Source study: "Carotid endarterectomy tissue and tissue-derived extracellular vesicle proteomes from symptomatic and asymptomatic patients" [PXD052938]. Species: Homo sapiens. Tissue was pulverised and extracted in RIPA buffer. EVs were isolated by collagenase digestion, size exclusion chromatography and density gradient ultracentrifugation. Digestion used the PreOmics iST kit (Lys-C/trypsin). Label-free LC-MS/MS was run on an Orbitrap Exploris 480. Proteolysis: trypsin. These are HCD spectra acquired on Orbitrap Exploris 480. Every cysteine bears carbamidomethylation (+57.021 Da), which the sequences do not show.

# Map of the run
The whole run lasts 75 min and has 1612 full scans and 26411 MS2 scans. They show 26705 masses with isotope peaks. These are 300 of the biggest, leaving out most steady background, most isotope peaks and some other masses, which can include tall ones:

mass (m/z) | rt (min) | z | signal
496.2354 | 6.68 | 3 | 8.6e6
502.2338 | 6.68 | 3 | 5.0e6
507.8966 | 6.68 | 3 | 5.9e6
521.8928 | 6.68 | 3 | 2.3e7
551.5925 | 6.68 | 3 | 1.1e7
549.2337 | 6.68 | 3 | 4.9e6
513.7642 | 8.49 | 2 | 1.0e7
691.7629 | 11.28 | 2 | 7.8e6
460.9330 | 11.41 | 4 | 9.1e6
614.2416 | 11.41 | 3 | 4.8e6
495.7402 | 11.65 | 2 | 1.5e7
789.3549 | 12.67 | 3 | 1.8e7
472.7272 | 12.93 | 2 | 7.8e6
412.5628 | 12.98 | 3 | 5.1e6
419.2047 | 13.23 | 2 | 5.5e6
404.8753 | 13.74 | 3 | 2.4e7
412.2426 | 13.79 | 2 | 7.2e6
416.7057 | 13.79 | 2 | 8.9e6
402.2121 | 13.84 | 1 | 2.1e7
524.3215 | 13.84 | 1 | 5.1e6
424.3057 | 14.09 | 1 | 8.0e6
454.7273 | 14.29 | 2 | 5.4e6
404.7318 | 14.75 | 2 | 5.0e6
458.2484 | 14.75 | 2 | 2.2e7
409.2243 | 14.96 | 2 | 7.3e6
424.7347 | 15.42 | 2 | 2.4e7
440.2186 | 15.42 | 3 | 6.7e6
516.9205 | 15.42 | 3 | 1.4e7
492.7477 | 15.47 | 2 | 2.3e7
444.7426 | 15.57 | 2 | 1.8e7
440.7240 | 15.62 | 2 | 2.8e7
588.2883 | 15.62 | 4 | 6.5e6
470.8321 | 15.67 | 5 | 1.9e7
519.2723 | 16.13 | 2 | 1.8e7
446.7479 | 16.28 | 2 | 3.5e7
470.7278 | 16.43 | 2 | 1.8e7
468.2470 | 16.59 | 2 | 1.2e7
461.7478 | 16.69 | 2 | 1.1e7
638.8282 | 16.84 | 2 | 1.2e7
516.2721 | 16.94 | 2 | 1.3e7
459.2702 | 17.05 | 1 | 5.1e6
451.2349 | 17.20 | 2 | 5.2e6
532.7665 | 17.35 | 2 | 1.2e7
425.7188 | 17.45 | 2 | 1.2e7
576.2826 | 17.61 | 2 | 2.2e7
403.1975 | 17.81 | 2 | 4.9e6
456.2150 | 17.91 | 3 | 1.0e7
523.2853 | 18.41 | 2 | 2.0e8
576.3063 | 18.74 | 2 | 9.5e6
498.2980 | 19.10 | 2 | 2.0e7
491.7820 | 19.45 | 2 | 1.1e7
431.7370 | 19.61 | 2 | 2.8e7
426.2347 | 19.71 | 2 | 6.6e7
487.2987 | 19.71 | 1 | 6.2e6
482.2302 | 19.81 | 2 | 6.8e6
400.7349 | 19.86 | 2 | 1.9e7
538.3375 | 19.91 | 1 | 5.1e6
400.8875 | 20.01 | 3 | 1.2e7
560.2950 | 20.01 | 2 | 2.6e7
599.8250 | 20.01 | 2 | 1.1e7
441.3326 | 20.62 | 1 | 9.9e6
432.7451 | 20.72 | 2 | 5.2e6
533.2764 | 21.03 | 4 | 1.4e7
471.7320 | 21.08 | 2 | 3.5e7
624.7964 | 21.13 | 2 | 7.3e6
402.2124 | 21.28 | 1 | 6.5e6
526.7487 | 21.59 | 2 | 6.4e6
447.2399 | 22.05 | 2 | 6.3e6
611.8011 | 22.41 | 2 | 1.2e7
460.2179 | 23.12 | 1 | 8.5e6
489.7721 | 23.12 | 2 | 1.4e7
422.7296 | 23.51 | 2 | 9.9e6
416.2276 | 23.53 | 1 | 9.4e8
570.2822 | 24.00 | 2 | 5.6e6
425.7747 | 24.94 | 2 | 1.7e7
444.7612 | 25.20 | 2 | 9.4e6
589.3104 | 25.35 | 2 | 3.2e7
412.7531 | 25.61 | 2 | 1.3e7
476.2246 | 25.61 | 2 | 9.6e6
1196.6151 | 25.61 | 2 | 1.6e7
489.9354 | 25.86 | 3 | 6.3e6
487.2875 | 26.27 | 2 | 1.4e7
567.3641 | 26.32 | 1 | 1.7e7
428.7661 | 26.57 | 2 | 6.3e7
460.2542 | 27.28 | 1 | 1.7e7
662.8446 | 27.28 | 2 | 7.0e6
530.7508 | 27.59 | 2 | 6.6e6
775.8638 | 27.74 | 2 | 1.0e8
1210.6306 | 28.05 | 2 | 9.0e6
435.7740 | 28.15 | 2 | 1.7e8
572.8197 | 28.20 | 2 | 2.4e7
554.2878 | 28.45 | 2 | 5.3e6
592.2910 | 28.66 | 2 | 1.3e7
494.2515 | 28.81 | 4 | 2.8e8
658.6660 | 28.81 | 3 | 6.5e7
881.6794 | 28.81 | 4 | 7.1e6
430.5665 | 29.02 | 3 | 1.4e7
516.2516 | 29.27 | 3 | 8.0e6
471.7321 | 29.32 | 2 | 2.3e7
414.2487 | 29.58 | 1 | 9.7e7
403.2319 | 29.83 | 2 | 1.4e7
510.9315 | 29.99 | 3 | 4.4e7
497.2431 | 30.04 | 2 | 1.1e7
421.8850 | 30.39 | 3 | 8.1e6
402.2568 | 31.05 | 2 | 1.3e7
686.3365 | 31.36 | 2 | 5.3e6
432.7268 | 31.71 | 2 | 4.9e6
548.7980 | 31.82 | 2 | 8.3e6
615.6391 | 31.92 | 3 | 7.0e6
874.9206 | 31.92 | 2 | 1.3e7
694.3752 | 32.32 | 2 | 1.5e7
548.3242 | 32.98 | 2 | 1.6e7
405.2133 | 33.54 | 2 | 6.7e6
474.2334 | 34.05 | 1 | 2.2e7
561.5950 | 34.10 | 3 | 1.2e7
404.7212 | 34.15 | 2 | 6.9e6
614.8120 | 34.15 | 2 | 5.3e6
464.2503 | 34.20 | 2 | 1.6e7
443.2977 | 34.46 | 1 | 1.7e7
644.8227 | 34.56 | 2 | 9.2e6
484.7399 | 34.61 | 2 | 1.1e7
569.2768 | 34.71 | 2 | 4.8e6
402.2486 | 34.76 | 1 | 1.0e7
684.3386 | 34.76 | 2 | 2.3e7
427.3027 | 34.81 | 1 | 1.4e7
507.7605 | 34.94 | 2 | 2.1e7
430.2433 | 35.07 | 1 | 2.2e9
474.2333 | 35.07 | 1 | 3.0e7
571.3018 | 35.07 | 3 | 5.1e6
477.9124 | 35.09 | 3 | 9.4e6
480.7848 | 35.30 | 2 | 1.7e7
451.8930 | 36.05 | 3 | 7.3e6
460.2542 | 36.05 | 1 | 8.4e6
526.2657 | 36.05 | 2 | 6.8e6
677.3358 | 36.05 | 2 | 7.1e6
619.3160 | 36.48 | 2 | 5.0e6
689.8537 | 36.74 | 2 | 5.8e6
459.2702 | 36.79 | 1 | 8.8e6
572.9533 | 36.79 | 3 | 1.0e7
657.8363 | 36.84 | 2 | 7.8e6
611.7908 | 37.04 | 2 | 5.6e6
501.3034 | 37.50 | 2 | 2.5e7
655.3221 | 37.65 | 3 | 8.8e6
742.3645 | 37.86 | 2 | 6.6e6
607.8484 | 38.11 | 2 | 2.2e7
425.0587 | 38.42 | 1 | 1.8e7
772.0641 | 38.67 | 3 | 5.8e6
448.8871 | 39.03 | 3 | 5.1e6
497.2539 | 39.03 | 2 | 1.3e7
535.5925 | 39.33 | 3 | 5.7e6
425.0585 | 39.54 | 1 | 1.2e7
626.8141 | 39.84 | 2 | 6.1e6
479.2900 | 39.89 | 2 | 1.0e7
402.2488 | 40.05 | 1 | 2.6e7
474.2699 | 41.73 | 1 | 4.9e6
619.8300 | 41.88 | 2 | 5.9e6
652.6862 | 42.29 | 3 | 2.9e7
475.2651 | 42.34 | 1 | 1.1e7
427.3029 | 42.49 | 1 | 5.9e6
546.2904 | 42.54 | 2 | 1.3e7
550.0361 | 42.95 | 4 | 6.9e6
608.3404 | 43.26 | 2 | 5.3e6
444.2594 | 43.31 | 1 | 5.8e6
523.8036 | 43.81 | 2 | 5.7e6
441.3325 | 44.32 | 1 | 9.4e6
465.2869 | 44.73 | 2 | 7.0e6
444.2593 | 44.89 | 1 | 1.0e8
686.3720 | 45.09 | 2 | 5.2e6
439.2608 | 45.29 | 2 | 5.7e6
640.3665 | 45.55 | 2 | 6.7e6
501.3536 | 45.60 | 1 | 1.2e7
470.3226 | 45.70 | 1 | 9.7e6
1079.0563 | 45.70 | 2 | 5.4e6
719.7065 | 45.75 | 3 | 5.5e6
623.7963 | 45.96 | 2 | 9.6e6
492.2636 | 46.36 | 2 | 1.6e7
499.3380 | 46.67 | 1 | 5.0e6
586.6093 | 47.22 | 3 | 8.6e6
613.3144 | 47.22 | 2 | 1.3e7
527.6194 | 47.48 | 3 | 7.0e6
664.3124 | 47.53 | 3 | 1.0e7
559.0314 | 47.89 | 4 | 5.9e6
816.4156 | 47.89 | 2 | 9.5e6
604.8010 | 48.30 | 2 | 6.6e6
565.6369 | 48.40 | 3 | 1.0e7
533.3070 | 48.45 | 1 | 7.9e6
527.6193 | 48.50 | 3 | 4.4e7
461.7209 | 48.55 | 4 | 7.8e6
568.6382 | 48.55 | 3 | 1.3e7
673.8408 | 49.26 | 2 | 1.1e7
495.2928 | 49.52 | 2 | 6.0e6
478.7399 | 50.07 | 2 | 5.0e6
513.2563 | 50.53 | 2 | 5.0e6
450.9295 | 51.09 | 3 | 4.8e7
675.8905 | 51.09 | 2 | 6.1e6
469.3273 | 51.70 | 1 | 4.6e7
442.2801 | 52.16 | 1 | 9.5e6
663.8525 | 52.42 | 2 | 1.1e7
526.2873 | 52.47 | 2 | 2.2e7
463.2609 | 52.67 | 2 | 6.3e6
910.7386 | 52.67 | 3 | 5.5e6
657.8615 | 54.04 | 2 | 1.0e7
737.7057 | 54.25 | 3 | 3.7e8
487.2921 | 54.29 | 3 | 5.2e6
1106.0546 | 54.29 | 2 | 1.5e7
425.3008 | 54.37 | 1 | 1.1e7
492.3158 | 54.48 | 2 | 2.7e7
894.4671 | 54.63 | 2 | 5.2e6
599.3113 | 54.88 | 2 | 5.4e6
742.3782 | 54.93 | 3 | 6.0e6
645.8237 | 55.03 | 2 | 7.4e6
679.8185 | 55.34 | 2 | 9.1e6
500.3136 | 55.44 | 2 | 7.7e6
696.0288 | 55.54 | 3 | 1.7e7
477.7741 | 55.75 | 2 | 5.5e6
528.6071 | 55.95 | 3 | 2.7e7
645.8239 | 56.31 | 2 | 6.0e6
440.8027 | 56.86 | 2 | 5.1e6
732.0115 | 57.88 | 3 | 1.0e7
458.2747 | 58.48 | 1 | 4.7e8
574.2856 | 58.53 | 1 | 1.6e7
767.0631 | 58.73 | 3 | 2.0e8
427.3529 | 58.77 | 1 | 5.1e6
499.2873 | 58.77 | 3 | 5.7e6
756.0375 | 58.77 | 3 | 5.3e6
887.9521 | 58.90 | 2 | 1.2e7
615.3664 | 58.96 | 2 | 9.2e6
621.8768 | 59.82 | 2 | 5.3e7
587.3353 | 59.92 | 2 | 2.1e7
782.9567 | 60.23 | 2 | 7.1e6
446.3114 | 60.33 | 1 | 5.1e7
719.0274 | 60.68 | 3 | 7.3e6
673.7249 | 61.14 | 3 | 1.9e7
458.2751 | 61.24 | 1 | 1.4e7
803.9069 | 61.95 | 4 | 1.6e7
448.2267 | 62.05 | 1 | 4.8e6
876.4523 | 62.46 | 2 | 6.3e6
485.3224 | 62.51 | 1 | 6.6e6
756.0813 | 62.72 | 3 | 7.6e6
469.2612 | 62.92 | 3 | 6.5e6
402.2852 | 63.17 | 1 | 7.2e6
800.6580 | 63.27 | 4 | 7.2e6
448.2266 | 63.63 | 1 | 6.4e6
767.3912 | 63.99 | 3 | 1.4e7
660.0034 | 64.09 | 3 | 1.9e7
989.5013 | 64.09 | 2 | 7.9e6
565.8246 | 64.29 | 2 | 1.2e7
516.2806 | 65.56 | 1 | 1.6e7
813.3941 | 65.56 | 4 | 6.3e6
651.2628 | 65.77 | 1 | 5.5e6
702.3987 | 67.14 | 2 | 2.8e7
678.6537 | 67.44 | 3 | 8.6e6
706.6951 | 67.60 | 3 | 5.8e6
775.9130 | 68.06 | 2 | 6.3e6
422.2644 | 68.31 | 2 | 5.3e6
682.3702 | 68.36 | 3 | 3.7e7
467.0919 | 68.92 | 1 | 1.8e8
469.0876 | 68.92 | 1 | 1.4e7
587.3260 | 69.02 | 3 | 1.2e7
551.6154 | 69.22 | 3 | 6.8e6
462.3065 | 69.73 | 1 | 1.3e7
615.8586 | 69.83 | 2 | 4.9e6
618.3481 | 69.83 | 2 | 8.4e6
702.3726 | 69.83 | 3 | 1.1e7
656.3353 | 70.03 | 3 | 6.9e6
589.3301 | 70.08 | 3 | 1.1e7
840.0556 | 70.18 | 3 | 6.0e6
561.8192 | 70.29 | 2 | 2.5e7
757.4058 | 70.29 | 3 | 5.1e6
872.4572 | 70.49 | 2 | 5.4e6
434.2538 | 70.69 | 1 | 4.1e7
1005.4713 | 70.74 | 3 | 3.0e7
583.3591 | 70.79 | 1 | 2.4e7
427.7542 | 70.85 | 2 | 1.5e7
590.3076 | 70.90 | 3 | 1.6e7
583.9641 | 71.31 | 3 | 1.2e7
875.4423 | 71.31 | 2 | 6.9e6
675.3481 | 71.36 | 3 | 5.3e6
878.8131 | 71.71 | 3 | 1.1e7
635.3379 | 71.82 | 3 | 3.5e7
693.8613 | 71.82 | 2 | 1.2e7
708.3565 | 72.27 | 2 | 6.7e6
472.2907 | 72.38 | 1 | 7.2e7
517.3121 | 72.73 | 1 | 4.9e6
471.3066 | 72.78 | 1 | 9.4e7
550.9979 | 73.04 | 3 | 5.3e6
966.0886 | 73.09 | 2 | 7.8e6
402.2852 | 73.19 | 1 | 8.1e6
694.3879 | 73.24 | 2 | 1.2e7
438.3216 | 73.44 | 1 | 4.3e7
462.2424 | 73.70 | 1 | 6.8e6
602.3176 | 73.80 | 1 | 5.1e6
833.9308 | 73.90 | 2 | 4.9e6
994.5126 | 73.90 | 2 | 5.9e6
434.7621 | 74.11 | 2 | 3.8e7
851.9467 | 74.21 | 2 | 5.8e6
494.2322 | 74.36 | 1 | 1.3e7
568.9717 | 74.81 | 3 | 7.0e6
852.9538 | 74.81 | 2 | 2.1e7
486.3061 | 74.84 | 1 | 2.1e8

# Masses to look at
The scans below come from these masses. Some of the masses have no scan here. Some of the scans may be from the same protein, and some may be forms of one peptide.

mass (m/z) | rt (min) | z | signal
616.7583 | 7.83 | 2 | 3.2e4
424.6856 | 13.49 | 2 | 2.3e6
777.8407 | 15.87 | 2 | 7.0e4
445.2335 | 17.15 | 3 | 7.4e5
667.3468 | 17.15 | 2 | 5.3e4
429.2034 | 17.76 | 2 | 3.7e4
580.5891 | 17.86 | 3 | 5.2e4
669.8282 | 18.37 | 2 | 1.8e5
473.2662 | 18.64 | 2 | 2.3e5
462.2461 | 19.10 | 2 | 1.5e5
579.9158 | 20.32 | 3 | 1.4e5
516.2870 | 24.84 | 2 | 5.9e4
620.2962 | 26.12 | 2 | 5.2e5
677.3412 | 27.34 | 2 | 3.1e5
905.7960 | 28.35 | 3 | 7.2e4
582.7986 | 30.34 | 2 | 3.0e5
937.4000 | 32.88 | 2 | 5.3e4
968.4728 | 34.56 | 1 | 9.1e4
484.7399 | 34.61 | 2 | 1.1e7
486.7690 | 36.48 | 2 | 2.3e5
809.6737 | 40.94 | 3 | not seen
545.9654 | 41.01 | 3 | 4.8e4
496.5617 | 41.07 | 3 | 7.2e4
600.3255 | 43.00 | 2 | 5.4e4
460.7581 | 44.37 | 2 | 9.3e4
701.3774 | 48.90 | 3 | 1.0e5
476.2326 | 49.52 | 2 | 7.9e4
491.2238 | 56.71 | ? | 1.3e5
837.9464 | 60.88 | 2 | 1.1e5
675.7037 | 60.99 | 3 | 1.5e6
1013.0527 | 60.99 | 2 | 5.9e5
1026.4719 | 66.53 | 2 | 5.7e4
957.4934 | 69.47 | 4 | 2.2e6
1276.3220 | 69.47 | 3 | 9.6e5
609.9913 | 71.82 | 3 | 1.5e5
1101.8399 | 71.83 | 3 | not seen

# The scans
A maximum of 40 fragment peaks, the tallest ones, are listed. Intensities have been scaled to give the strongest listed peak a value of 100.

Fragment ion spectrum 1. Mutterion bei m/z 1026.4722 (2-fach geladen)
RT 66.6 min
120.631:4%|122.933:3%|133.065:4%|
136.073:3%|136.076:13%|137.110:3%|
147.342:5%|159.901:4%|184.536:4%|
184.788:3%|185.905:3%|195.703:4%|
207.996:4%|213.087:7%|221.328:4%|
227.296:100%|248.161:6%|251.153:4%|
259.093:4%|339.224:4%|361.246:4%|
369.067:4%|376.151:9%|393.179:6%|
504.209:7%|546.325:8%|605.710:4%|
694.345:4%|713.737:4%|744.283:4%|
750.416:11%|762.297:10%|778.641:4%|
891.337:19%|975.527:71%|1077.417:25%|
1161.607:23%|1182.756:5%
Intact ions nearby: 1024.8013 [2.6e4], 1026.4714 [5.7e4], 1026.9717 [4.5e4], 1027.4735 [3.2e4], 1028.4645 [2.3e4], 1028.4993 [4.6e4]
Call: DPYQEEEWPQGFGQLTK (very high)
From: Lysosomal acid phosphatase (ACP2, P11117)
What each peak is:
136.076  imm Y
213.087  b2
248.161  y2
259.093  internal-EE
361.246  y3
376.151  b3
504.209  b4
546.325  y5
744.283  b6-H2O
750.416  y7
762.297  b6
891.337  b7
975.527  y9
1077.417  b8
1161.607  y10

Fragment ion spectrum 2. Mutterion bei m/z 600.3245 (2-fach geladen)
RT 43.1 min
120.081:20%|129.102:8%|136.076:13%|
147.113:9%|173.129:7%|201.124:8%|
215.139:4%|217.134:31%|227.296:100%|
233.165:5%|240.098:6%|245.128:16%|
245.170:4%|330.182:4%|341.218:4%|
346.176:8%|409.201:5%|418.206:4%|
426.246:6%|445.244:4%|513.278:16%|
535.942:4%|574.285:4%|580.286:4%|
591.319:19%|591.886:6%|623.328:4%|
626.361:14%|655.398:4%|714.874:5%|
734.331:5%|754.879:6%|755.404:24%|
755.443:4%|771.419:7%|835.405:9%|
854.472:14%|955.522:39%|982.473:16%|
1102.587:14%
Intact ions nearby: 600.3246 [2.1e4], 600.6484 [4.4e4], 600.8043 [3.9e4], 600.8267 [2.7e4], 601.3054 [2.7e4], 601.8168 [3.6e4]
Call: PFTVEISPGPR (very high)
From: Vascular cell adhesion protein 1 (VCAM1, P19320)
What each peak is:
120.081  imm F
173.129  internal-TV-CO
201.124  internal-TV
217.134  a2
245.128  b2
346.176  b3
426.246  y4
445.244  b4
513.278  y5
574.285  b5
591.319  precursor-H2O²⁺
626.361  y6
755.404  y7
854.472  y8
955.522  y9
1102.587  y10

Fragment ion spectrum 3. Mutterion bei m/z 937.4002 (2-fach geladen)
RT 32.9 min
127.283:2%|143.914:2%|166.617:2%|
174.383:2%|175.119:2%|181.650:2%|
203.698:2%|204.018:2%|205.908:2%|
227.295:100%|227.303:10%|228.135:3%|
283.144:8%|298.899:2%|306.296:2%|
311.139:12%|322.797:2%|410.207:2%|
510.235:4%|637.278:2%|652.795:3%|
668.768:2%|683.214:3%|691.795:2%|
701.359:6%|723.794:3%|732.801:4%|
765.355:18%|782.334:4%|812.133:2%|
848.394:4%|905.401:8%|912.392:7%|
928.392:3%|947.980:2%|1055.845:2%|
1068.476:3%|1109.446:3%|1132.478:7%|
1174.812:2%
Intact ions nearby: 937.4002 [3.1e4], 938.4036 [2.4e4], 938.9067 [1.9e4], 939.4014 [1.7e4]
Call: YFVQGMGYM(+31.99)PSASM(+15.99)TR (very low); alternatively YFVQGM(+31.99)GYMPSASM(+15.99)TR (very low)
From: Protein NDRG1 (NDRG1, Q92597), if the peptide is right
What each peak is under the best match:
175.119  y1
283.144  a2
311.139  b2
410.207  b3
510.235  y4
668.768  y12²⁺
701.359  y7-CH4SO
723.794  y13-H2O²⁺
732.801  y13²⁺
765.355  y7
782.334  y14²⁺
905.401  precursor-CH4SO²⁺
928.392  y8
1109.446  b9

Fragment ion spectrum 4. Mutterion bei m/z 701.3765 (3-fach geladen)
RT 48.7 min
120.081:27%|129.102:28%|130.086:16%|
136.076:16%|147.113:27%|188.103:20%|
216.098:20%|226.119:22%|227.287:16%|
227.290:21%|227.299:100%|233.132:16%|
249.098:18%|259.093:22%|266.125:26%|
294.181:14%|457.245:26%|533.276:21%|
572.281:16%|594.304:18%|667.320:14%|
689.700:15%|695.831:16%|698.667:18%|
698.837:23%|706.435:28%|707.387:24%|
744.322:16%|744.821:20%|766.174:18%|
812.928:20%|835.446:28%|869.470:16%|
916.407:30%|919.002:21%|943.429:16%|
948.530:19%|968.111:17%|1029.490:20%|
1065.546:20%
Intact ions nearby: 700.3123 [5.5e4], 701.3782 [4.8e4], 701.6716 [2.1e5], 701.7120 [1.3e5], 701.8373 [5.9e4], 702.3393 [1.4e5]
Call: HQVIIGDENHLM(+15.99)LIINAR (low)
From: Integrin alpha-8 (ITGA8, P53708), if the peptide is right
What each peak is:
249.098  b2-NH3
266.125  b2
572.281  b10²⁺
812.928  y14²⁺
869.470  y15²⁺
919.002  y16²⁺

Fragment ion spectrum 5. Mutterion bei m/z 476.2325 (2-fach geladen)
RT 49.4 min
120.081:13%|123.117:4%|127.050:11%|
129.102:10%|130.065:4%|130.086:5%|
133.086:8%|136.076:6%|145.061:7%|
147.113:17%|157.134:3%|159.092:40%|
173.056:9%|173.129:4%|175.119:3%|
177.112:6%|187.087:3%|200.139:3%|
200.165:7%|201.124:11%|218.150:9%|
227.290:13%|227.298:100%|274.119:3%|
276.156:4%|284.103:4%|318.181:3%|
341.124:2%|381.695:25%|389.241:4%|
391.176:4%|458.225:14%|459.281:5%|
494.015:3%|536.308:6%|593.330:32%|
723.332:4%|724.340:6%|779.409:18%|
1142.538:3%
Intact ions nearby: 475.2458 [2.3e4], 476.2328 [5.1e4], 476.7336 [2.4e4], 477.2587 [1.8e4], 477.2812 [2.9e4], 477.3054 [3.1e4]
Call: GDWGFLEK (very high)
From: Gap junction alpha-4 protein (GJA4, P35212)
What each peak is:
120.081  imm F
129.102  y1-H2O
130.086  y1-NH3
145.061  a2
147.113  y1
159.092  imm W
173.056  b2
276.156  y2
318.181  internal-GFL
341.124  b3-H2O
381.695  y6-NH3²⁺
389.241  y3
391.176  internal-WGF
536.308  y4
593.330  y5
779.409  y6

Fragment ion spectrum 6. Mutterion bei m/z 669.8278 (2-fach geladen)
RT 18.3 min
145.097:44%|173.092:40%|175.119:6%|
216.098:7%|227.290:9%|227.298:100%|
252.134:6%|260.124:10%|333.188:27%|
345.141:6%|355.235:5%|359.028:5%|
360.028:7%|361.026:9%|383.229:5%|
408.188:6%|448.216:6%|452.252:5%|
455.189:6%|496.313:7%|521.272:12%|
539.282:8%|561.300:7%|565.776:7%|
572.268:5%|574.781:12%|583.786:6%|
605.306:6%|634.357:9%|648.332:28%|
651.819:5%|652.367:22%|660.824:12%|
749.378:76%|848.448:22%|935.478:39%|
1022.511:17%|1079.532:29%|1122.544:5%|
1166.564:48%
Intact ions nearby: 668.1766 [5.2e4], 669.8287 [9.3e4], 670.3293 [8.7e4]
Call: TASGSSVTSLDGTR (very high)
From: Protein NDRG1 (NDRG1, Q92597)
What each peak is:
145.097  a2
173.092  b2
175.119  y1
216.098  internal-ASG
260.124  b3
333.188  y3
448.216  y4
561.300  y5
572.268  b7-H2O
574.781  y12-H2O²⁺
583.786  y12²⁺
648.332  y6
660.824  precursor-H2O²⁺
749.378  y7
848.448  y8
935.478  y9
1022.511  y10
1079.532  y11
1166.564  y12

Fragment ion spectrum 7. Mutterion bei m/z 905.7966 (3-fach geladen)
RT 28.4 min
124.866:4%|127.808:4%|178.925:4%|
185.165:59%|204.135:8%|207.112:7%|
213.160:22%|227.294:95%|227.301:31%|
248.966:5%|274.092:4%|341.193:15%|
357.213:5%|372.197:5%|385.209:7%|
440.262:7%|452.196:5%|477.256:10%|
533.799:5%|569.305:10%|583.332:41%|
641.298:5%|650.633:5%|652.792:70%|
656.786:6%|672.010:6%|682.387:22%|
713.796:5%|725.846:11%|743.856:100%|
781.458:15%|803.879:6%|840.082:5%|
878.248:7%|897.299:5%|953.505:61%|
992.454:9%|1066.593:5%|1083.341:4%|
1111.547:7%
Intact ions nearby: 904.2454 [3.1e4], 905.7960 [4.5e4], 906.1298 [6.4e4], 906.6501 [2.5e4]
Call: no reliable match

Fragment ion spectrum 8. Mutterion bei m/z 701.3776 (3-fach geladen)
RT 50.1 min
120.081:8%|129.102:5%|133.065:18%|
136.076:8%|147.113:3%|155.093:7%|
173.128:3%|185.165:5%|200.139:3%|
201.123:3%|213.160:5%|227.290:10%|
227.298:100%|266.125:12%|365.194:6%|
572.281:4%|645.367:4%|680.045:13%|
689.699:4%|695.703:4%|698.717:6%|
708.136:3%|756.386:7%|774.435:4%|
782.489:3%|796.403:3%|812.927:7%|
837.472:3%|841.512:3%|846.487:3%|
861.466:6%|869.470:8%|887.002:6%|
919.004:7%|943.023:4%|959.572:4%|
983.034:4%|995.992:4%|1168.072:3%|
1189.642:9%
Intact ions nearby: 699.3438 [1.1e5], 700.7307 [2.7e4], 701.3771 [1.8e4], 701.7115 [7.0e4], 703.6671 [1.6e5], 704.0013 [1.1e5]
Call: HQVIIGDENHLM(+15.99)LIINAR (high)
From: Integrin alpha-8 (ITGA8, P53708)
What each peak is:
266.125  b2
365.194  b3
572.281  b10²⁺
680.045  precursor-CH4SO³⁺
695.703  precursor-NH3³⁺
756.386  y13²⁺
782.489  y7-CH4SO
812.927  y14²⁺
837.472  y15-CH4SO²⁺
846.487  y7
869.470  y15²⁺
887.002  y16-CH4SO²⁺
919.004  y16²⁺
959.572  y8
983.034  y17²⁺

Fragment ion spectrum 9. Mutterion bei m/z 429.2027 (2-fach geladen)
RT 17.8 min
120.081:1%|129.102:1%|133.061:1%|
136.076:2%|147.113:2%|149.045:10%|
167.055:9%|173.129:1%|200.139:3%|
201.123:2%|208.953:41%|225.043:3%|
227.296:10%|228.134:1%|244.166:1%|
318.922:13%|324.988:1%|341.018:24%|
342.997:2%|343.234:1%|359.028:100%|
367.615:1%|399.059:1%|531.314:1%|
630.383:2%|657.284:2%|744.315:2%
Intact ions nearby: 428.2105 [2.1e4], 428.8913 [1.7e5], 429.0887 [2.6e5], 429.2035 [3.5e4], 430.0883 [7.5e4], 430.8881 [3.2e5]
Call: LSLEGDHS (low)
From: Annexin A2 (ANXA2, P07355) (or a close relative), if the peptide is right
What each peak is:
173.129  a2
201.123  b2
657.284  y6
744.315  y7

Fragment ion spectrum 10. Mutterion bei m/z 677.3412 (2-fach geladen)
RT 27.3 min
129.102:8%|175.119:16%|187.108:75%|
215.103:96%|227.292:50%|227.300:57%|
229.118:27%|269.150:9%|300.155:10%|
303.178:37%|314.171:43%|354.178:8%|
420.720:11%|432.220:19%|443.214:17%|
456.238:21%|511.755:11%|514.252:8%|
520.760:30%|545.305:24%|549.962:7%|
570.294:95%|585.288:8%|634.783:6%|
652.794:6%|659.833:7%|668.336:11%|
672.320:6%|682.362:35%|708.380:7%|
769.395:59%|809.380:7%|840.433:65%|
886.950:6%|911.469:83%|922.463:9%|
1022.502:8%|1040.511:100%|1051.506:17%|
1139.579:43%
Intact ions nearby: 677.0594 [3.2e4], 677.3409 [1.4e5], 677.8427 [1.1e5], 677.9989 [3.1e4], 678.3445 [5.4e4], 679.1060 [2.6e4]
Call: DVVEAASHIEQR (very high)
From: Integrin alpha-11 (ITGA11, Q9UKX5)
What each peak is:
175.119  y1
187.108  a2
215.103  b2
229.118  internal-VE
300.155  internal-VEA
303.178  y2
314.171  b3
420.720  y7²⁺
432.220  y3
443.214  b4
456.238  y8²⁺
511.755  y9-H2O²⁺
514.252  b5
520.760  y9²⁺
545.305  y4
570.294  y10²⁺
585.288  b6
668.336  precursor-H2O²⁺
672.320  b7
682.362  y5
769.395  y6
809.380  b8
840.433  y7
911.469  y8
922.463  b9
1022.502  y9-H2O
1040.511  y9
1051.506  b10
1139.579  y10

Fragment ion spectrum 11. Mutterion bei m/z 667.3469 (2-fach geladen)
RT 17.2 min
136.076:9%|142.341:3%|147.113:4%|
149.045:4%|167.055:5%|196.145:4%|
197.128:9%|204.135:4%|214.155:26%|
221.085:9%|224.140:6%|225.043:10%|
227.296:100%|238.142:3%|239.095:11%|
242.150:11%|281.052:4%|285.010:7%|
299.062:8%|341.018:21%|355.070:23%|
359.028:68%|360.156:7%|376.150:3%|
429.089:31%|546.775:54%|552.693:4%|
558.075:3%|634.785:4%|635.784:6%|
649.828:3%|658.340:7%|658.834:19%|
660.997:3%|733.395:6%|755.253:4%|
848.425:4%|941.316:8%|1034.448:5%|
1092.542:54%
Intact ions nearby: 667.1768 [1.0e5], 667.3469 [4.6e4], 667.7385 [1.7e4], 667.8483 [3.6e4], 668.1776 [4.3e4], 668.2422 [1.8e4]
Call: QIPFDTTNNRK (high)
From: Integrin alpha-8 (ITGA8, P53708)
What each peak is:
147.113  y1
214.155  a2
224.140  b2-H2O
242.150  b2
360.156  internal-PFD
546.775  y9²⁺
658.340  precursor-H2O²⁺
658.834  precursor-NH3²⁺
733.395  y6
848.425  y7
1092.542  y9

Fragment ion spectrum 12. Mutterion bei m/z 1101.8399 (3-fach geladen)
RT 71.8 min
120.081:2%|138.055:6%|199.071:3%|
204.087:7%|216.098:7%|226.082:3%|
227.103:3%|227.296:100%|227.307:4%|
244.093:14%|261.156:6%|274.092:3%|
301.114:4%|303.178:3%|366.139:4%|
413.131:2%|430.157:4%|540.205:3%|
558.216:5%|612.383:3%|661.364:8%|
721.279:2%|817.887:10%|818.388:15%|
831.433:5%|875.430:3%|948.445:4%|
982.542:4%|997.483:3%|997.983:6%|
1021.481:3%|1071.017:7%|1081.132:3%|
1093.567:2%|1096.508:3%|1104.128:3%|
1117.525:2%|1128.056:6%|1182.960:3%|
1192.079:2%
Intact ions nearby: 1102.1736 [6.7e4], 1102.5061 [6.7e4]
Call: NEGEGAYEAELFVM(+15.99)IPEEADYVGIERN(+0.98)NK (moderate); alternatively NEGEGAYEAELFVM(+15.99)IPEEADYVGIERNN(+0.98)K (very low)
From: Integrin alpha-8 (ITGA8, P53708)
What each peak is under the best match:
120.081  imm F
216.098  a2
226.082  b2-H2O
244.093  b2
261.156  y2
301.114  b3
413.131  b4-NH3
430.157  b4
540.205  b6-H2O
558.216  b6
721.279  b7
817.887  y14²⁺
818.388  y14²⁺ iso1
831.433  y7
997.483  y17²⁺
997.983  y17²⁺ iso1
1071.017  y18²⁺
1093.567  y9
1192.079  y20²⁺

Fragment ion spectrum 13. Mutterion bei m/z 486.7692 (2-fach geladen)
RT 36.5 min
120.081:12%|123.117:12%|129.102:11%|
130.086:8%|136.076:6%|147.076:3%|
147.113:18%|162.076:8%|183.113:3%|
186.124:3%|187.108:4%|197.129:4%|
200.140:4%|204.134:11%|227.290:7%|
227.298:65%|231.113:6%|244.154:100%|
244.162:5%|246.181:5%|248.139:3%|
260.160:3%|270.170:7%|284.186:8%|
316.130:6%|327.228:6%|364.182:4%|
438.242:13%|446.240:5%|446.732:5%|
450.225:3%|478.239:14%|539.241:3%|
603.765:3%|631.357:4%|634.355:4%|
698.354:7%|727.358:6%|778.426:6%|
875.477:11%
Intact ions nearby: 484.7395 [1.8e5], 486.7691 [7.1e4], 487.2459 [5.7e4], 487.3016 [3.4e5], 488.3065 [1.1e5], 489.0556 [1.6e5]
Call: PPFTFHVK (very high)
From: Caveolae-associated protein 1 (CAVIN1, Q6NZI2)
What each peak is:
120.081  imm F
129.102  y1-H2O
130.086  y1-NH3
147.113  y1
246.181  y2
364.182  b6²⁺
438.242  y7²⁺
631.357  y5
727.358  b6
778.426  y6
875.477  y7

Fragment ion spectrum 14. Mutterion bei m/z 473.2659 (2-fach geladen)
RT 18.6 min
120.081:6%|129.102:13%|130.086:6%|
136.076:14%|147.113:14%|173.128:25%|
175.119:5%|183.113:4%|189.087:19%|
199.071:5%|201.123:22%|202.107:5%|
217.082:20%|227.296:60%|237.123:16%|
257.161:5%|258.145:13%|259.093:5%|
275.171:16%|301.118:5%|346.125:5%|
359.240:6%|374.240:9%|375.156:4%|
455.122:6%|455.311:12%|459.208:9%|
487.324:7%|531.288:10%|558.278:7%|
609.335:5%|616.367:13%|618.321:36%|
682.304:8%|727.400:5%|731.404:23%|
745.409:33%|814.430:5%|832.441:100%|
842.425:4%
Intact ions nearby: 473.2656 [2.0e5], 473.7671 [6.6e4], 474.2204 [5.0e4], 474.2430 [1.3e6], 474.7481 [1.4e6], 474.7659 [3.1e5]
Call: ISEELVQK (very high)
From: Reticulon-4 (RTN4, Q9NQC3)
What each peak is:
129.102  y1-H2O
130.086  y1-NH3
147.113  y1
173.128  a2
183.113  b2-H2O
189.087  internal-SE-CO
199.071  internal-SE-H2O
201.123  b2
217.082  internal-SE
257.161  y2-H2O
258.145  y2-NH3
259.093  internal-EE
275.171  y2
346.125  internal-SEE
374.240  y3
459.208  b4
487.324  y4
616.367  y5
727.400  y6-H2O
745.409  y6
814.430  y7-H2O
832.441  y7

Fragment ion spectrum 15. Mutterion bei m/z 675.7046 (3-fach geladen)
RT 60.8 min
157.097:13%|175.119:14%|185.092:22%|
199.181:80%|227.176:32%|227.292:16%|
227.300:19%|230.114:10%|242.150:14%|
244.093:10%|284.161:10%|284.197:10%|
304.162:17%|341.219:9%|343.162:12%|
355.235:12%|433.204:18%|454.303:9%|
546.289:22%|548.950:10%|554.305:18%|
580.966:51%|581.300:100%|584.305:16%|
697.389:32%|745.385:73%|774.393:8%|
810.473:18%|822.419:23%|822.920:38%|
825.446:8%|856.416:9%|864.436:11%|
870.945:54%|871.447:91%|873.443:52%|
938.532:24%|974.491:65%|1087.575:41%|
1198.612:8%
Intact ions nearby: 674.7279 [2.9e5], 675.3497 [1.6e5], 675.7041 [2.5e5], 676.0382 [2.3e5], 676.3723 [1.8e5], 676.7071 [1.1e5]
Call: IIGAVDQIQLTQAQLEER (very high)
From: Caveolae-associated protein 1 (CAVIN1, Q6NZI2)
What each peak is:
175.119  y1
199.181  a2
227.176  b2
230.114  internal-TQ
242.150  internal-QI
244.093  internal-DQ
284.197  b3
304.162  y2
341.219  internal-IGAV
343.162  internal-VDQ
355.235  b4
433.204  y3
454.303  b5
546.289  y4
697.389  b7
745.385  y6
810.473  b8
856.416  y7-NH3
873.443  y7
938.532  b9
974.491  y8
1087.575  y9
1198.612  y10-NH3

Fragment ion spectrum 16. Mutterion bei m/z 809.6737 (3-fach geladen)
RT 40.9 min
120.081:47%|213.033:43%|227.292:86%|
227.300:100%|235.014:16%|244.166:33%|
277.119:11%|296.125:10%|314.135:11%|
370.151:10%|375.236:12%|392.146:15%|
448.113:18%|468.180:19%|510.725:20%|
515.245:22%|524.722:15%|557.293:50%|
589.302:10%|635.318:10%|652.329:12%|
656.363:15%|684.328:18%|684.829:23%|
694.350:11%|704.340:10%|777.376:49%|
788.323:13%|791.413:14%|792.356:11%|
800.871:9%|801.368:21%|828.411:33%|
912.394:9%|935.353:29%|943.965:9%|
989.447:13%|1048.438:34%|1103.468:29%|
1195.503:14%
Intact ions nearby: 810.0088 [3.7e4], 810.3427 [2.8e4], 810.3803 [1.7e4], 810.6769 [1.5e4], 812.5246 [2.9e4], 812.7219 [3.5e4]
Call: DSAQRDDM(+15.99)IFEDCGDVPSEPK (high)
From: Sodium/potassium-transporting ATPase subunit beta-1 (ATP1B1, P05026)
What each peak is:
120.081  imm F
244.166  y2
296.125  internal-PSE-H2O
314.135  internal-PSE
392.146  internal-FED
448.113  internal-DCGD
468.180  b8²⁺
524.722  b9²⁺
557.293  y5
656.363  y6
788.323  b7
828.411  y8
935.353  b8
1048.438  b9
1103.468  y10
1195.503  b10

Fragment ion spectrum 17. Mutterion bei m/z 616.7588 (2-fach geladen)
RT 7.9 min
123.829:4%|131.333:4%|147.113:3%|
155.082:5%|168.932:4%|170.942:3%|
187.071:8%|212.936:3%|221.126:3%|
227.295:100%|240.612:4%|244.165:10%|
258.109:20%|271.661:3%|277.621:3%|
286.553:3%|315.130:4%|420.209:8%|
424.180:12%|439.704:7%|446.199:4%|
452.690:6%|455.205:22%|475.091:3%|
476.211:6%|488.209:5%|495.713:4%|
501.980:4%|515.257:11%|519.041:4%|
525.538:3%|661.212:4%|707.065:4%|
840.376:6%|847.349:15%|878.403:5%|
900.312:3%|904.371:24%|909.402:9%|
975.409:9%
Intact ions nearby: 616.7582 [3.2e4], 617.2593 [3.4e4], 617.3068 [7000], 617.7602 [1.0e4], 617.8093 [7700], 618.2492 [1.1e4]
Call: ADAAGPDDM(+15.99)EPK (high); alternatively ADAAGP(+15.99)DDMEPK (very low)
From: Sarcospan (SSPN, Q14714)
What each peak is under the best match:
147.113  y1
187.071  b2
244.165  y2
258.109  b3
315.130  internal-DAAG
424.180  y7²⁺
452.690  y8²⁺
488.209  y9²⁺
840.376  y8-CH4SO
847.349  y7
904.371  y8
975.409  y9

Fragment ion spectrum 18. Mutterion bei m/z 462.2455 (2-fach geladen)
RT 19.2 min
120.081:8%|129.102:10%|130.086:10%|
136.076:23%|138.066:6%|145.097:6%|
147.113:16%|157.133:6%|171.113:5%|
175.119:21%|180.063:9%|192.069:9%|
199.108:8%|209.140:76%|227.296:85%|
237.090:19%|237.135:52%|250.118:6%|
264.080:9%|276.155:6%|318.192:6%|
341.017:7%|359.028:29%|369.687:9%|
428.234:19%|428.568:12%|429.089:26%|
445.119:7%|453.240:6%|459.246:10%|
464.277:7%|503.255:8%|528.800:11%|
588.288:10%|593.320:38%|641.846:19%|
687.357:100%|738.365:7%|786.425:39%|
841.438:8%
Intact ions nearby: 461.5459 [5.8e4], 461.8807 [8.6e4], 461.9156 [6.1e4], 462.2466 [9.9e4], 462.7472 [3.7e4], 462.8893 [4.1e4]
Call: HVVEFHR (very high)
From: Integrin alpha-8 (ITGA8, P53708)
What each peak is:
120.081  imm F
175.119  y1
209.140  a2
237.135  b2
318.192  b3-H2O
453.240  precursor-H2O²⁺
459.246  y3
588.288  y4
687.357  y5
786.425  y6

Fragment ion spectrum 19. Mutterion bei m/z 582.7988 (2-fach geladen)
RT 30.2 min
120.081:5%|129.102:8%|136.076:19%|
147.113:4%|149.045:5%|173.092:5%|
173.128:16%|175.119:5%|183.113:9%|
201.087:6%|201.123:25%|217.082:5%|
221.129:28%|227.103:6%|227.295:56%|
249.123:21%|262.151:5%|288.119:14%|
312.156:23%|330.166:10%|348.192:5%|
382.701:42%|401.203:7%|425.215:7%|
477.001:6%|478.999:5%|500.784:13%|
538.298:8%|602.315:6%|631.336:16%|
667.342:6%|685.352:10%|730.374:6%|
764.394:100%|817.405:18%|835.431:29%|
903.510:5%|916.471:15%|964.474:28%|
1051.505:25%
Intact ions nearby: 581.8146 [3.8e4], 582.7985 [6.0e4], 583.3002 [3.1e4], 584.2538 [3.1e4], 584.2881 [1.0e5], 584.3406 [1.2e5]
Call: LSEAPELYSR (very high)
From: Mas-related G-protein coupled receptor member F (MRGPRF, Q96AM1)
What each peak is:
136.076  imm Y
173.092  internal-EA-CO
173.128  a2
175.119  y1
183.113  b2-H2O
201.087  internal-EA
201.123  b2
217.082  internal-SE
227.103  internal-PE
262.151  y2
288.119  internal-SEA
312.156  b3-H2O
330.166  b3
382.701  y6²⁺
401.203  b4
425.215  y3
538.298  y4
667.342  y5
764.394  y6
835.431  y7
964.474  y8
1051.505  y9

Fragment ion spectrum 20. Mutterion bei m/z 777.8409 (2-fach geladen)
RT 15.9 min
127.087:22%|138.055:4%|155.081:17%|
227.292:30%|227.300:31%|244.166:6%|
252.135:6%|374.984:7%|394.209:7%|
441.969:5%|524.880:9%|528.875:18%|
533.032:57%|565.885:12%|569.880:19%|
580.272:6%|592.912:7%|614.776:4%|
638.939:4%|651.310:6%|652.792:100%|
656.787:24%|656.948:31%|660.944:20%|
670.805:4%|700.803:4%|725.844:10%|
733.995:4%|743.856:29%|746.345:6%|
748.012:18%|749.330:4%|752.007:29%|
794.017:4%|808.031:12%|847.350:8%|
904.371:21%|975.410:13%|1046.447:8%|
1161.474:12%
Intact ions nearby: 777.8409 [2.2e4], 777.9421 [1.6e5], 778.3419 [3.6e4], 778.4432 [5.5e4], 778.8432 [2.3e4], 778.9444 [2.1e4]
Against scan 17, this peptide measures about 322.16 Da heavier. Recurring here: scan 17's y2, y7, y8 and y9. Moved by the same mass: that scan's b3 to 580.272 (b7 here).
Call: GPPAADAAGPDDM(+15.99)EPK (high); alternatively GPPAADAAGP(+15.99)DDMEPK (very low)
From: Sarcospan (SSPN, Q14714)
What each peak is under the best match:
127.087  a2
155.081  b2
244.166  y2
252.135  b3
394.209  b5
580.272  b7
651.310  b8
700.803  y14²⁺
749.330  y15²⁺
847.350  y7
904.371  y8
975.410  y9
1046.447  y10
1161.474  y11

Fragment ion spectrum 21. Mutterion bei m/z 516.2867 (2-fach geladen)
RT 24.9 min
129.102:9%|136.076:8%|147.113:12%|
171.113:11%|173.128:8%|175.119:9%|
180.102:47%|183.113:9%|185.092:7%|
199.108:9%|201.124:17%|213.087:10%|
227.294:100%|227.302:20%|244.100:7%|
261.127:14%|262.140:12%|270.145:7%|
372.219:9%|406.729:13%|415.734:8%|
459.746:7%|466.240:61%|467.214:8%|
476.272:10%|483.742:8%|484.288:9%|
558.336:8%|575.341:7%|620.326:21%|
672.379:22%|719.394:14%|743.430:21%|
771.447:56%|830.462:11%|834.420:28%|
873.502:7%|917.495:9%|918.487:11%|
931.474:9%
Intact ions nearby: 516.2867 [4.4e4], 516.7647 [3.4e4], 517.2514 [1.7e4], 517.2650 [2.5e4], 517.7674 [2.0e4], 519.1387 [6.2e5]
Call: IM(+15.99)VNAALQR (very high)
From: Integrin alpha-11 (ITGA11, Q9UKX5)
What each peak is:
175.119  y1
261.127  b2
459.746  y8²⁺
484.288  precursor-CH4SO²⁺
558.336  y5
672.379  y6
771.447  y7
918.487  y8
Probably mixed in: LSSPAVITDK, charge 2, m/z 515.79; its peaks: y1 147.113, b2 201.124, y2 262.140, y4 476.272, y5 575.341, y7 743.430, y8 830.462, y9 917.495

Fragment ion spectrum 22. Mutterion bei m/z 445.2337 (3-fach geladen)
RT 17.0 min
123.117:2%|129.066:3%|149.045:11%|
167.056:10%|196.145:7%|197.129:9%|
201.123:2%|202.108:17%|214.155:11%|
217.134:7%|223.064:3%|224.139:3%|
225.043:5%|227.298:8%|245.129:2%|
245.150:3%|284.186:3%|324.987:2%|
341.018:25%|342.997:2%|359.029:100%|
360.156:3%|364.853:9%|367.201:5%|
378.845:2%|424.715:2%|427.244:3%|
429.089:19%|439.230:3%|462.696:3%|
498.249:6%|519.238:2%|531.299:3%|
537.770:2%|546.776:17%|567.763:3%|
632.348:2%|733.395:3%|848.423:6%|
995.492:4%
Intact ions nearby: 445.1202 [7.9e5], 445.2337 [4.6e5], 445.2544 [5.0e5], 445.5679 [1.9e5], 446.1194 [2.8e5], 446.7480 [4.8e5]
Same neutral mass as scan 11, at another charge and at about the same time. Shared peaks include scan 11's y6, y7 and y9²⁺.
Call: QIPFDTTNNRK (very high)
From: Integrin alpha-8 (ITGA8, P53708)
What each peak is:
214.155  a2
224.139  b2-H2O
360.156  internal-PFD
364.853  y9³⁺
367.201  y6²⁺
424.715  y7²⁺
439.230  precursor-H2O³⁺
498.249  y8²⁺
531.299  y4
537.770  y9-H2O²⁺
546.776  y9²⁺
632.348  y5
733.395  y6
848.423  y7
995.492  y8

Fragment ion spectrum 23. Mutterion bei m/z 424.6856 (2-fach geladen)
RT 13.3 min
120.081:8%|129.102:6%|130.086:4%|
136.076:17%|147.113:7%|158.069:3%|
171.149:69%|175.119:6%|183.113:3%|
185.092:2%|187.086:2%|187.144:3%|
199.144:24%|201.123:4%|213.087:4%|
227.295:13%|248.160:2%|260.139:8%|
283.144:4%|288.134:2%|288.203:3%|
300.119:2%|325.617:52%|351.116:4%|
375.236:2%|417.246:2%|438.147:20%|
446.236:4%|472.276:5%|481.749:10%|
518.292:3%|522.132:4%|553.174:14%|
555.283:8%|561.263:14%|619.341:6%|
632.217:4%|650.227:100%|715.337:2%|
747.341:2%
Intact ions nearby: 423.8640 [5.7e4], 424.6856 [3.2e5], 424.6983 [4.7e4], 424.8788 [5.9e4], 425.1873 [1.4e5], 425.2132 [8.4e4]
Call: unknown

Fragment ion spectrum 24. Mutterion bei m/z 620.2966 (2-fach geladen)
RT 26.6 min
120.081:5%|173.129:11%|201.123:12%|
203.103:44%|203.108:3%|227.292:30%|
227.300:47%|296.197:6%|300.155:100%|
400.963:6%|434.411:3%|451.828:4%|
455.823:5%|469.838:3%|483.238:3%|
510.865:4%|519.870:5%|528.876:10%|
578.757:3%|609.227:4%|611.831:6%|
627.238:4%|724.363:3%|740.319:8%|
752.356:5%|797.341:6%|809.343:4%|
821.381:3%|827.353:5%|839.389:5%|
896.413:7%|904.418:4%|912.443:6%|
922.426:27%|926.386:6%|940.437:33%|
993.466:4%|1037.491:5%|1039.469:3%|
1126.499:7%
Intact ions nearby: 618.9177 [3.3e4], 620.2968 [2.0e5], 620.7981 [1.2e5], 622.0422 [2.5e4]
Call: LSLEGDHSTPPS (very high)
From: Annexin A2 (ANXA2, P07355) (or a close relative)
What each peak is:
173.129  a2
201.123  b2
203.103  y2
296.197  b3-H2O
300.155  y3
724.363  a7
740.319  y7
752.356  b7
797.341  y8
821.381  b8-H2O
839.389  b8
912.443  a9
922.426  b9-H2O
926.386  y9
940.437  b9
1037.491  b10
1039.469  y10
1126.499  y11

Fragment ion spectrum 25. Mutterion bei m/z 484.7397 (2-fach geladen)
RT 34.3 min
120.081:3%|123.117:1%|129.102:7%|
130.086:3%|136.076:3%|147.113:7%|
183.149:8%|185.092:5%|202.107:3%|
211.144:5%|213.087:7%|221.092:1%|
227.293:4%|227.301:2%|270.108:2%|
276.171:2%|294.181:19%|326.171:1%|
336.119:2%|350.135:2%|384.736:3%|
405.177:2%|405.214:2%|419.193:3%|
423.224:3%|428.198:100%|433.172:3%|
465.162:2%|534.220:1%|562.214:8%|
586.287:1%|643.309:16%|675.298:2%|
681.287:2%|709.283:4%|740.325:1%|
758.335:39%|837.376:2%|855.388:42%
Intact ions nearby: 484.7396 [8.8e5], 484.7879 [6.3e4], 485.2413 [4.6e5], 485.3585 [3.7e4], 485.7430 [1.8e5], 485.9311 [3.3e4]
Call: LPDGYEFK (very high)
From: Galectin-1 (LGALS1, P09382)
What each peak is:
120.081  imm F
129.102  y1-H2O
130.086  y1-NH3
136.076  imm Y
147.113  y1
183.149  a2
185.092  internal-PD-CO
211.144  b2
213.087  internal-PD
221.092  internal-GY
270.108  internal-PDG
276.171  y2-H2O
294.181  y2
326.171  b3
336.119  internal-DGY
350.135  internal-GYE
405.214  y3-H2O
419.193  y7-H2O²⁺
423.224  y3
428.198  y7²⁺
433.172  internal-PDGY
465.162  internal-DGYE
562.214  internal-PDGYE
586.287  y4
643.309  y5
675.298  b6
709.283  internal-PDGYEF
740.325  y6-H2O
758.335  y6
837.376  y7-H2O
855.388  y7

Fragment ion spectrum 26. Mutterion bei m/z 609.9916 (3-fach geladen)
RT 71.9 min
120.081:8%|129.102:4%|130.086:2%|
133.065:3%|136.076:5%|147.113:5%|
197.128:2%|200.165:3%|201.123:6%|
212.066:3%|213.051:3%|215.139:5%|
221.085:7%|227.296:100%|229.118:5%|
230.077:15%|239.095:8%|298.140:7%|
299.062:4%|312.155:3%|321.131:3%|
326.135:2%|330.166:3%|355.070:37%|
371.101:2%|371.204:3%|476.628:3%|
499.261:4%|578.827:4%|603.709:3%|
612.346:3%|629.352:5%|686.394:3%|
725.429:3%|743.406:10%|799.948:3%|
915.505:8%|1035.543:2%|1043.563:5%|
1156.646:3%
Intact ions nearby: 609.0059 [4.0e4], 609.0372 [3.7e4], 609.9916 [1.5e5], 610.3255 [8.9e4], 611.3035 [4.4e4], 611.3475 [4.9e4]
Call: DNIDITLQW(+3.99)LIQHSK (high)
From: ADP-ribosylation factor-like protein 8B (ARL8B, Q9NVJ2) (or a close relative)
What each peak is:
129.102  y1-H2O
130.086  y1-NH3
147.113  y1
212.066  b2-H2O
213.051  b2-NH3
230.077  b2
312.155  internal-DIT-H2O
326.135  b3-NH3
330.166  internal-DIT
371.204  y3
499.261  y4
578.827  y9²⁺
612.346  y5
629.352  y10²⁺
725.429  y6
743.406  y12²⁺
799.948  y13²⁺
915.505  y7
1043.563  y8
1156.646  y9

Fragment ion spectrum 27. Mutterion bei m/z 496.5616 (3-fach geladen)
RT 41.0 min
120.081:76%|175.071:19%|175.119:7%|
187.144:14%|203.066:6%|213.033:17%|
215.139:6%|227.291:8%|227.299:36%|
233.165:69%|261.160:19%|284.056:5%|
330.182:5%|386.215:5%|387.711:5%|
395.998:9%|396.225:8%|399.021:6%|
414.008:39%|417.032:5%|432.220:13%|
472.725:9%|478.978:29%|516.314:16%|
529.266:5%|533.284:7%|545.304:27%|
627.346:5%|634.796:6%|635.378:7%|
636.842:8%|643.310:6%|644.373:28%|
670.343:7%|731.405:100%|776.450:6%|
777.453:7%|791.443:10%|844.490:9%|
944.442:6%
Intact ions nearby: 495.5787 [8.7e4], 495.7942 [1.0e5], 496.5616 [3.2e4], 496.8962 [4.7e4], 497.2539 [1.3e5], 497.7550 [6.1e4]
Call: unknown

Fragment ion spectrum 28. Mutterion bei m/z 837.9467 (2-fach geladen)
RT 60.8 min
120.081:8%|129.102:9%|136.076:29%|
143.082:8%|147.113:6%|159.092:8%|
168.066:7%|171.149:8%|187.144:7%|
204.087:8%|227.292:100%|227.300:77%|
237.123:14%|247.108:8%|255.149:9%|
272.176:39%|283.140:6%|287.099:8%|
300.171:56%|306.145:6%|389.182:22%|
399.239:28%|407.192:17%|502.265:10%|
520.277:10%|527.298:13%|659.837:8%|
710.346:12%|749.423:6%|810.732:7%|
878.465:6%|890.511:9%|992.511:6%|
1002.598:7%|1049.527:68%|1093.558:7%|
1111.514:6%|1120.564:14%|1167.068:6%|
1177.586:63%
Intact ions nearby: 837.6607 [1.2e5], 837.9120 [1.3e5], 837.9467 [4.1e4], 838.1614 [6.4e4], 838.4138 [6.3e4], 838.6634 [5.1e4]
Call: WLVVGAPLETNGYQK (very high)
From: Integrin alpha-11 (ITGA11, Q9UKX5)
What each peak is:
129.102  y1-H2O
136.076  imm Y
147.113  y1
159.092  imm W
272.176  a2
300.171  b2
399.239  b3
710.346  y6
1049.527  y9
1120.564  y10
1177.586  y11

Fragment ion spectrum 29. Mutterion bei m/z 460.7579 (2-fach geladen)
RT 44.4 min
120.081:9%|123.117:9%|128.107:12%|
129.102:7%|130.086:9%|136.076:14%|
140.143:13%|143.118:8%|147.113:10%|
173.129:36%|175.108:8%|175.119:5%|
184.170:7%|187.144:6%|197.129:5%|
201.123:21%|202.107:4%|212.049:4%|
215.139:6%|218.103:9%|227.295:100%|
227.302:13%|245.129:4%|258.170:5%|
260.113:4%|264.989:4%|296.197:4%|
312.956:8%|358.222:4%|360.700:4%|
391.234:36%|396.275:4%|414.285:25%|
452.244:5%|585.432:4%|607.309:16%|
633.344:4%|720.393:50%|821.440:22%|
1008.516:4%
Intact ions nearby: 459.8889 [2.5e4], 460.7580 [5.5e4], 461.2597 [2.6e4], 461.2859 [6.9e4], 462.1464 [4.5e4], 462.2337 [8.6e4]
Call: VTITDPFK (very high)
From: Destrin (DSTN, P60981)
What each peak is:
120.081  imm F
129.102  y1-H2O
130.086  y1-NH3
147.113  y1
173.129  a2
187.144  internal-TI-CO
197.129  internal-TI-H2O
201.123  b2
215.139  internal-TI
245.129  internal-PF
296.197  b3-H2O
360.700  y6²⁺
391.234  y3
452.244  precursor-NH3²⁺
607.309  y5
720.393  y6
821.440  y7

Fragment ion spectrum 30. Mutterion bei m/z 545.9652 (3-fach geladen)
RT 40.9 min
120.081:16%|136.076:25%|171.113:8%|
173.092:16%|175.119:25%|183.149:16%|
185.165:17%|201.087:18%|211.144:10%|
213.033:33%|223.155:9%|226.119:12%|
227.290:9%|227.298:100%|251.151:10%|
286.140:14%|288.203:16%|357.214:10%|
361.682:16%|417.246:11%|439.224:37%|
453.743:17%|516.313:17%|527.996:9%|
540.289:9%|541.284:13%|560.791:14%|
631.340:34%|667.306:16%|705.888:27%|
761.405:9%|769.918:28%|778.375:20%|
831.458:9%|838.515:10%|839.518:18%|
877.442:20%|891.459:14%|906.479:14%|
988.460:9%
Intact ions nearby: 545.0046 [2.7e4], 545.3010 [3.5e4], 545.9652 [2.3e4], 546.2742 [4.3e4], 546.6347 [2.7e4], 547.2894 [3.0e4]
Call: PQQRPDLAVDVLER (very high)
From: Leukocyte-associated immunoglobulin-like receptor 1 (LAIR1, Q6GTX8)
What each peak is:
175.119  y1
226.119  b2
286.140  internal-AVD
361.682  b6²⁺
417.246  y3
453.743  b8²⁺
516.313  y4
540.289  precursor-NH3³⁺
560.791  b10²⁺
631.340  y5
705.888  y12²⁺
761.405  y13-NH3²⁺
769.918  y13²⁺
906.479  b8

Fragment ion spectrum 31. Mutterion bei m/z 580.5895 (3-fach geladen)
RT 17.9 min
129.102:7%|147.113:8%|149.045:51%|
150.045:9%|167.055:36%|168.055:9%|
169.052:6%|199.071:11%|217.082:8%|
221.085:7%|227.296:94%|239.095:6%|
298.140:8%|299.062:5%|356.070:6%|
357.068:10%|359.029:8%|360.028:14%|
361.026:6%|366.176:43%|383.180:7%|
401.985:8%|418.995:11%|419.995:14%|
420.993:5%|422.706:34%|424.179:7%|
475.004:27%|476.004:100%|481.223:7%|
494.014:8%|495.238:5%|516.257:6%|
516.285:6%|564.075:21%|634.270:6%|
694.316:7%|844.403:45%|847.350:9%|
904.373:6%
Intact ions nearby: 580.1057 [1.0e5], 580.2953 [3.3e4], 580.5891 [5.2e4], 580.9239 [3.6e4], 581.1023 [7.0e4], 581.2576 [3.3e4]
Relative to scan 17, this peptide measures about 507.24 Da heavier. Shared peaks include scan 17's y1, y7, y7²⁺ and y8. Moved by the same mass: scan 17's b2 to 694.316 (b8 here).
Call: QGGPPAADAAGPDDM(+15.99)EPK (low)
From: Sarcospan (SSPN, Q14714), if the peptide is right
What each peak is:
129.102  y1-H2O
147.113  y1
424.179  y7²⁺
694.316  b8
847.350  y7
904.373  y8

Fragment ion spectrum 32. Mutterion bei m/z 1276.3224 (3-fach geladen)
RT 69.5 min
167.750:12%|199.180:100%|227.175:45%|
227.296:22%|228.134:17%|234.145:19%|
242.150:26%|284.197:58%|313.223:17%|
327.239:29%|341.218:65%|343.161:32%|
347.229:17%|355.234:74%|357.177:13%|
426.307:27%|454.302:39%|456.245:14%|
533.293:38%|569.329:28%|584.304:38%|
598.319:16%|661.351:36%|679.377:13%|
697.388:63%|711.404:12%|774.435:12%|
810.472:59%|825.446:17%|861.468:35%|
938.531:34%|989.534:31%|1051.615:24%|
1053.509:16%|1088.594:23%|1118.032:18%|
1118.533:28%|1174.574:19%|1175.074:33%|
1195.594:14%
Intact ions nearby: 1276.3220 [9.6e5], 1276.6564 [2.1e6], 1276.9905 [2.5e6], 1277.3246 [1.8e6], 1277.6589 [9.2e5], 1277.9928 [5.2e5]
Against scan 15, the neutral mass is about 1801.85 Da heavier. The peaks in common include scan 15's b2, b3, b4, b5, b7, b8 and b9.
Call: IIGAVDQIQLTQAQLEERQAEM(+15.99)EGAVQSIQGELSK (very high)
From: Caveolae-associated protein 1 (CAVIN1, Q6NZI2)
What each peak is:
199.180  a2
227.175  b2
228.134  internal-VQ
234.145  y2
242.150  internal-QI
284.197  b3
327.239  a4
341.218  internal-IGAV
343.161  internal-VDQ
347.229  y3
355.234  b4
357.177  internal-DQI
426.307  a5
454.302  b5
456.245  internal-VDQI
533.293  y5
569.329  b6
661.351  y6
679.377  b7-H2O
697.388  b7
774.435  y7
810.472  b8
861.468  y8
938.531  b9
989.534  y9
1051.615  b10
1053.509  y19²⁺
1088.594  y10
1118.032  y20²⁺
1118.533  y20²⁺ iso1
1174.574  y21²⁺
1175.074  y21²⁺ iso1

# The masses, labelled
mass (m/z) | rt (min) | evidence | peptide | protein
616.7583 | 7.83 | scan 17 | ADAAGPDDM(+15.99)EPK (site uncertain) | SSPN
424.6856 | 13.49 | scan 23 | no label | -
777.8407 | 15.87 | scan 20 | GPPAADAAGPDDM(+15.99)EPK (site uncertain) | SSPN
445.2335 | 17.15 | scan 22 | QIPFDTTNNRK | ITGA8
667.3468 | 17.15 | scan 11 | QIPFDTTNNRK | ITGA8
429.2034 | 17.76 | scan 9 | LSLEGDHS (only a guess) | ANXA2 (or a close relative), if the peptide is right
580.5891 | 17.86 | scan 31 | QGGPPAADAAGPDDM(+15.99)EPK (uncertain) | SSPN, if the peptide is right
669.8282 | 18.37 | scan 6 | TASGSSVTSLDGTR | NDRG1
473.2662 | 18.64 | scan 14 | ISEELVQK | RTN4
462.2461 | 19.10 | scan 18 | HVVEFHR | ITGA8
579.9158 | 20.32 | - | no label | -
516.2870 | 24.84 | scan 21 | IM(+15.99)VNAALQR | ITGA11
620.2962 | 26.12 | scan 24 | LSLEGDHSTPPS | ANXA2 (or a close relative)
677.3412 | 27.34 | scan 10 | DVVEAASHIEQR | ITGA11
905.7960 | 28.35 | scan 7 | no label | -
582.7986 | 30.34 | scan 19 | LSEAPELYSR | MRGPRF
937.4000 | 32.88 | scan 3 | YFVQGMGYM(+31.99)PSASM(+15.99)TR (only a guess) | NDRG1, if the peptide is right
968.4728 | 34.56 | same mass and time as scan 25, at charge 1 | LPDGYEFK | LGALS1
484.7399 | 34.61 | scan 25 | LPDGYEFK | LGALS1
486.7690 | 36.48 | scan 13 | PPFTFHVK | CAVIN1
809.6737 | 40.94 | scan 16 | DSAQRDDM(+15.99)IFEDCGDVPSEPK | ATP1B1
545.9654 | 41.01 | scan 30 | PQQRPDLAVDVLER | LAIR1
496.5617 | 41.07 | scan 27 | no label | -
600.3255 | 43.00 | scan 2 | PFTVEISPGPR | VCAM1
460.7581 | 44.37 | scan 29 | VTITDPFK | DSTN
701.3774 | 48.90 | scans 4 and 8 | HQVIIGDENHLM(+15.99)LIINAR | ITGA8
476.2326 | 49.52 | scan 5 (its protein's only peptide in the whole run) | GDWGFLEK | GJA4 (rests on one peptide)
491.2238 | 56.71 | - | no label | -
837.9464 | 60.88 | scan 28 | WLVVGAPLETNGYQK | ITGA11
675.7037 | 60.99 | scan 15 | IIGAVDQIQLTQAQLEER | CAVIN1
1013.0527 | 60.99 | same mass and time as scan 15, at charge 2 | IIGAVDQIQLTQAQLEER | CAVIN1
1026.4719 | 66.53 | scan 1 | DPYQEEEWPQGFGQLTK | ACP2
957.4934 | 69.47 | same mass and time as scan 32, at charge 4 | IIGAVDQIQLTQAQLEERQAEM(+15.99)EGAVQSIQGELSK | CAVIN1
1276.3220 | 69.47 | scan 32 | IIGAVDQIQLTQAQLEERQAEM(+15.99)EGAVQSIQGELSK | CAVIN1
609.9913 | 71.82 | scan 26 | DNIDITLQW(+3.99)LIQHSK | ARL8B (or a close relative)
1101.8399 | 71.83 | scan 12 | NEGEGAYEAELFVM(+15.99)IPEEADYVGIERN(+0.98)NK (site uncertain) | ITGA8

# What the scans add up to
- Scans 8, 11, 12, 18 and 22: 4 peptides of Integrin alpha-8 (ITGA8, P53708). These scans cover residues 108-118, 660-706 and 909-915 of its 1063 residues. Scan 4 may belong here too.
- Scans 10, 21 and 28: 3 peptides of Integrin alpha-11 (ITGA11, Q9UKX5). These scans cover residues 55-69, 224-235 and 1103-1111 of its 1188 residues.
- Scans 13, 15 and 32: 3 peptides of Caveolae-associated protein 1 (CAVIN1, Q6NZI2). These scans cover residues 61-95 and 319-326 of its 390 residues.
- Scans 17 and 20: 2 peptides of Sarcospan (SSPN, Q14714). These scans cover residues 15-30 of its 243 residues. Scan 31 may belong here too.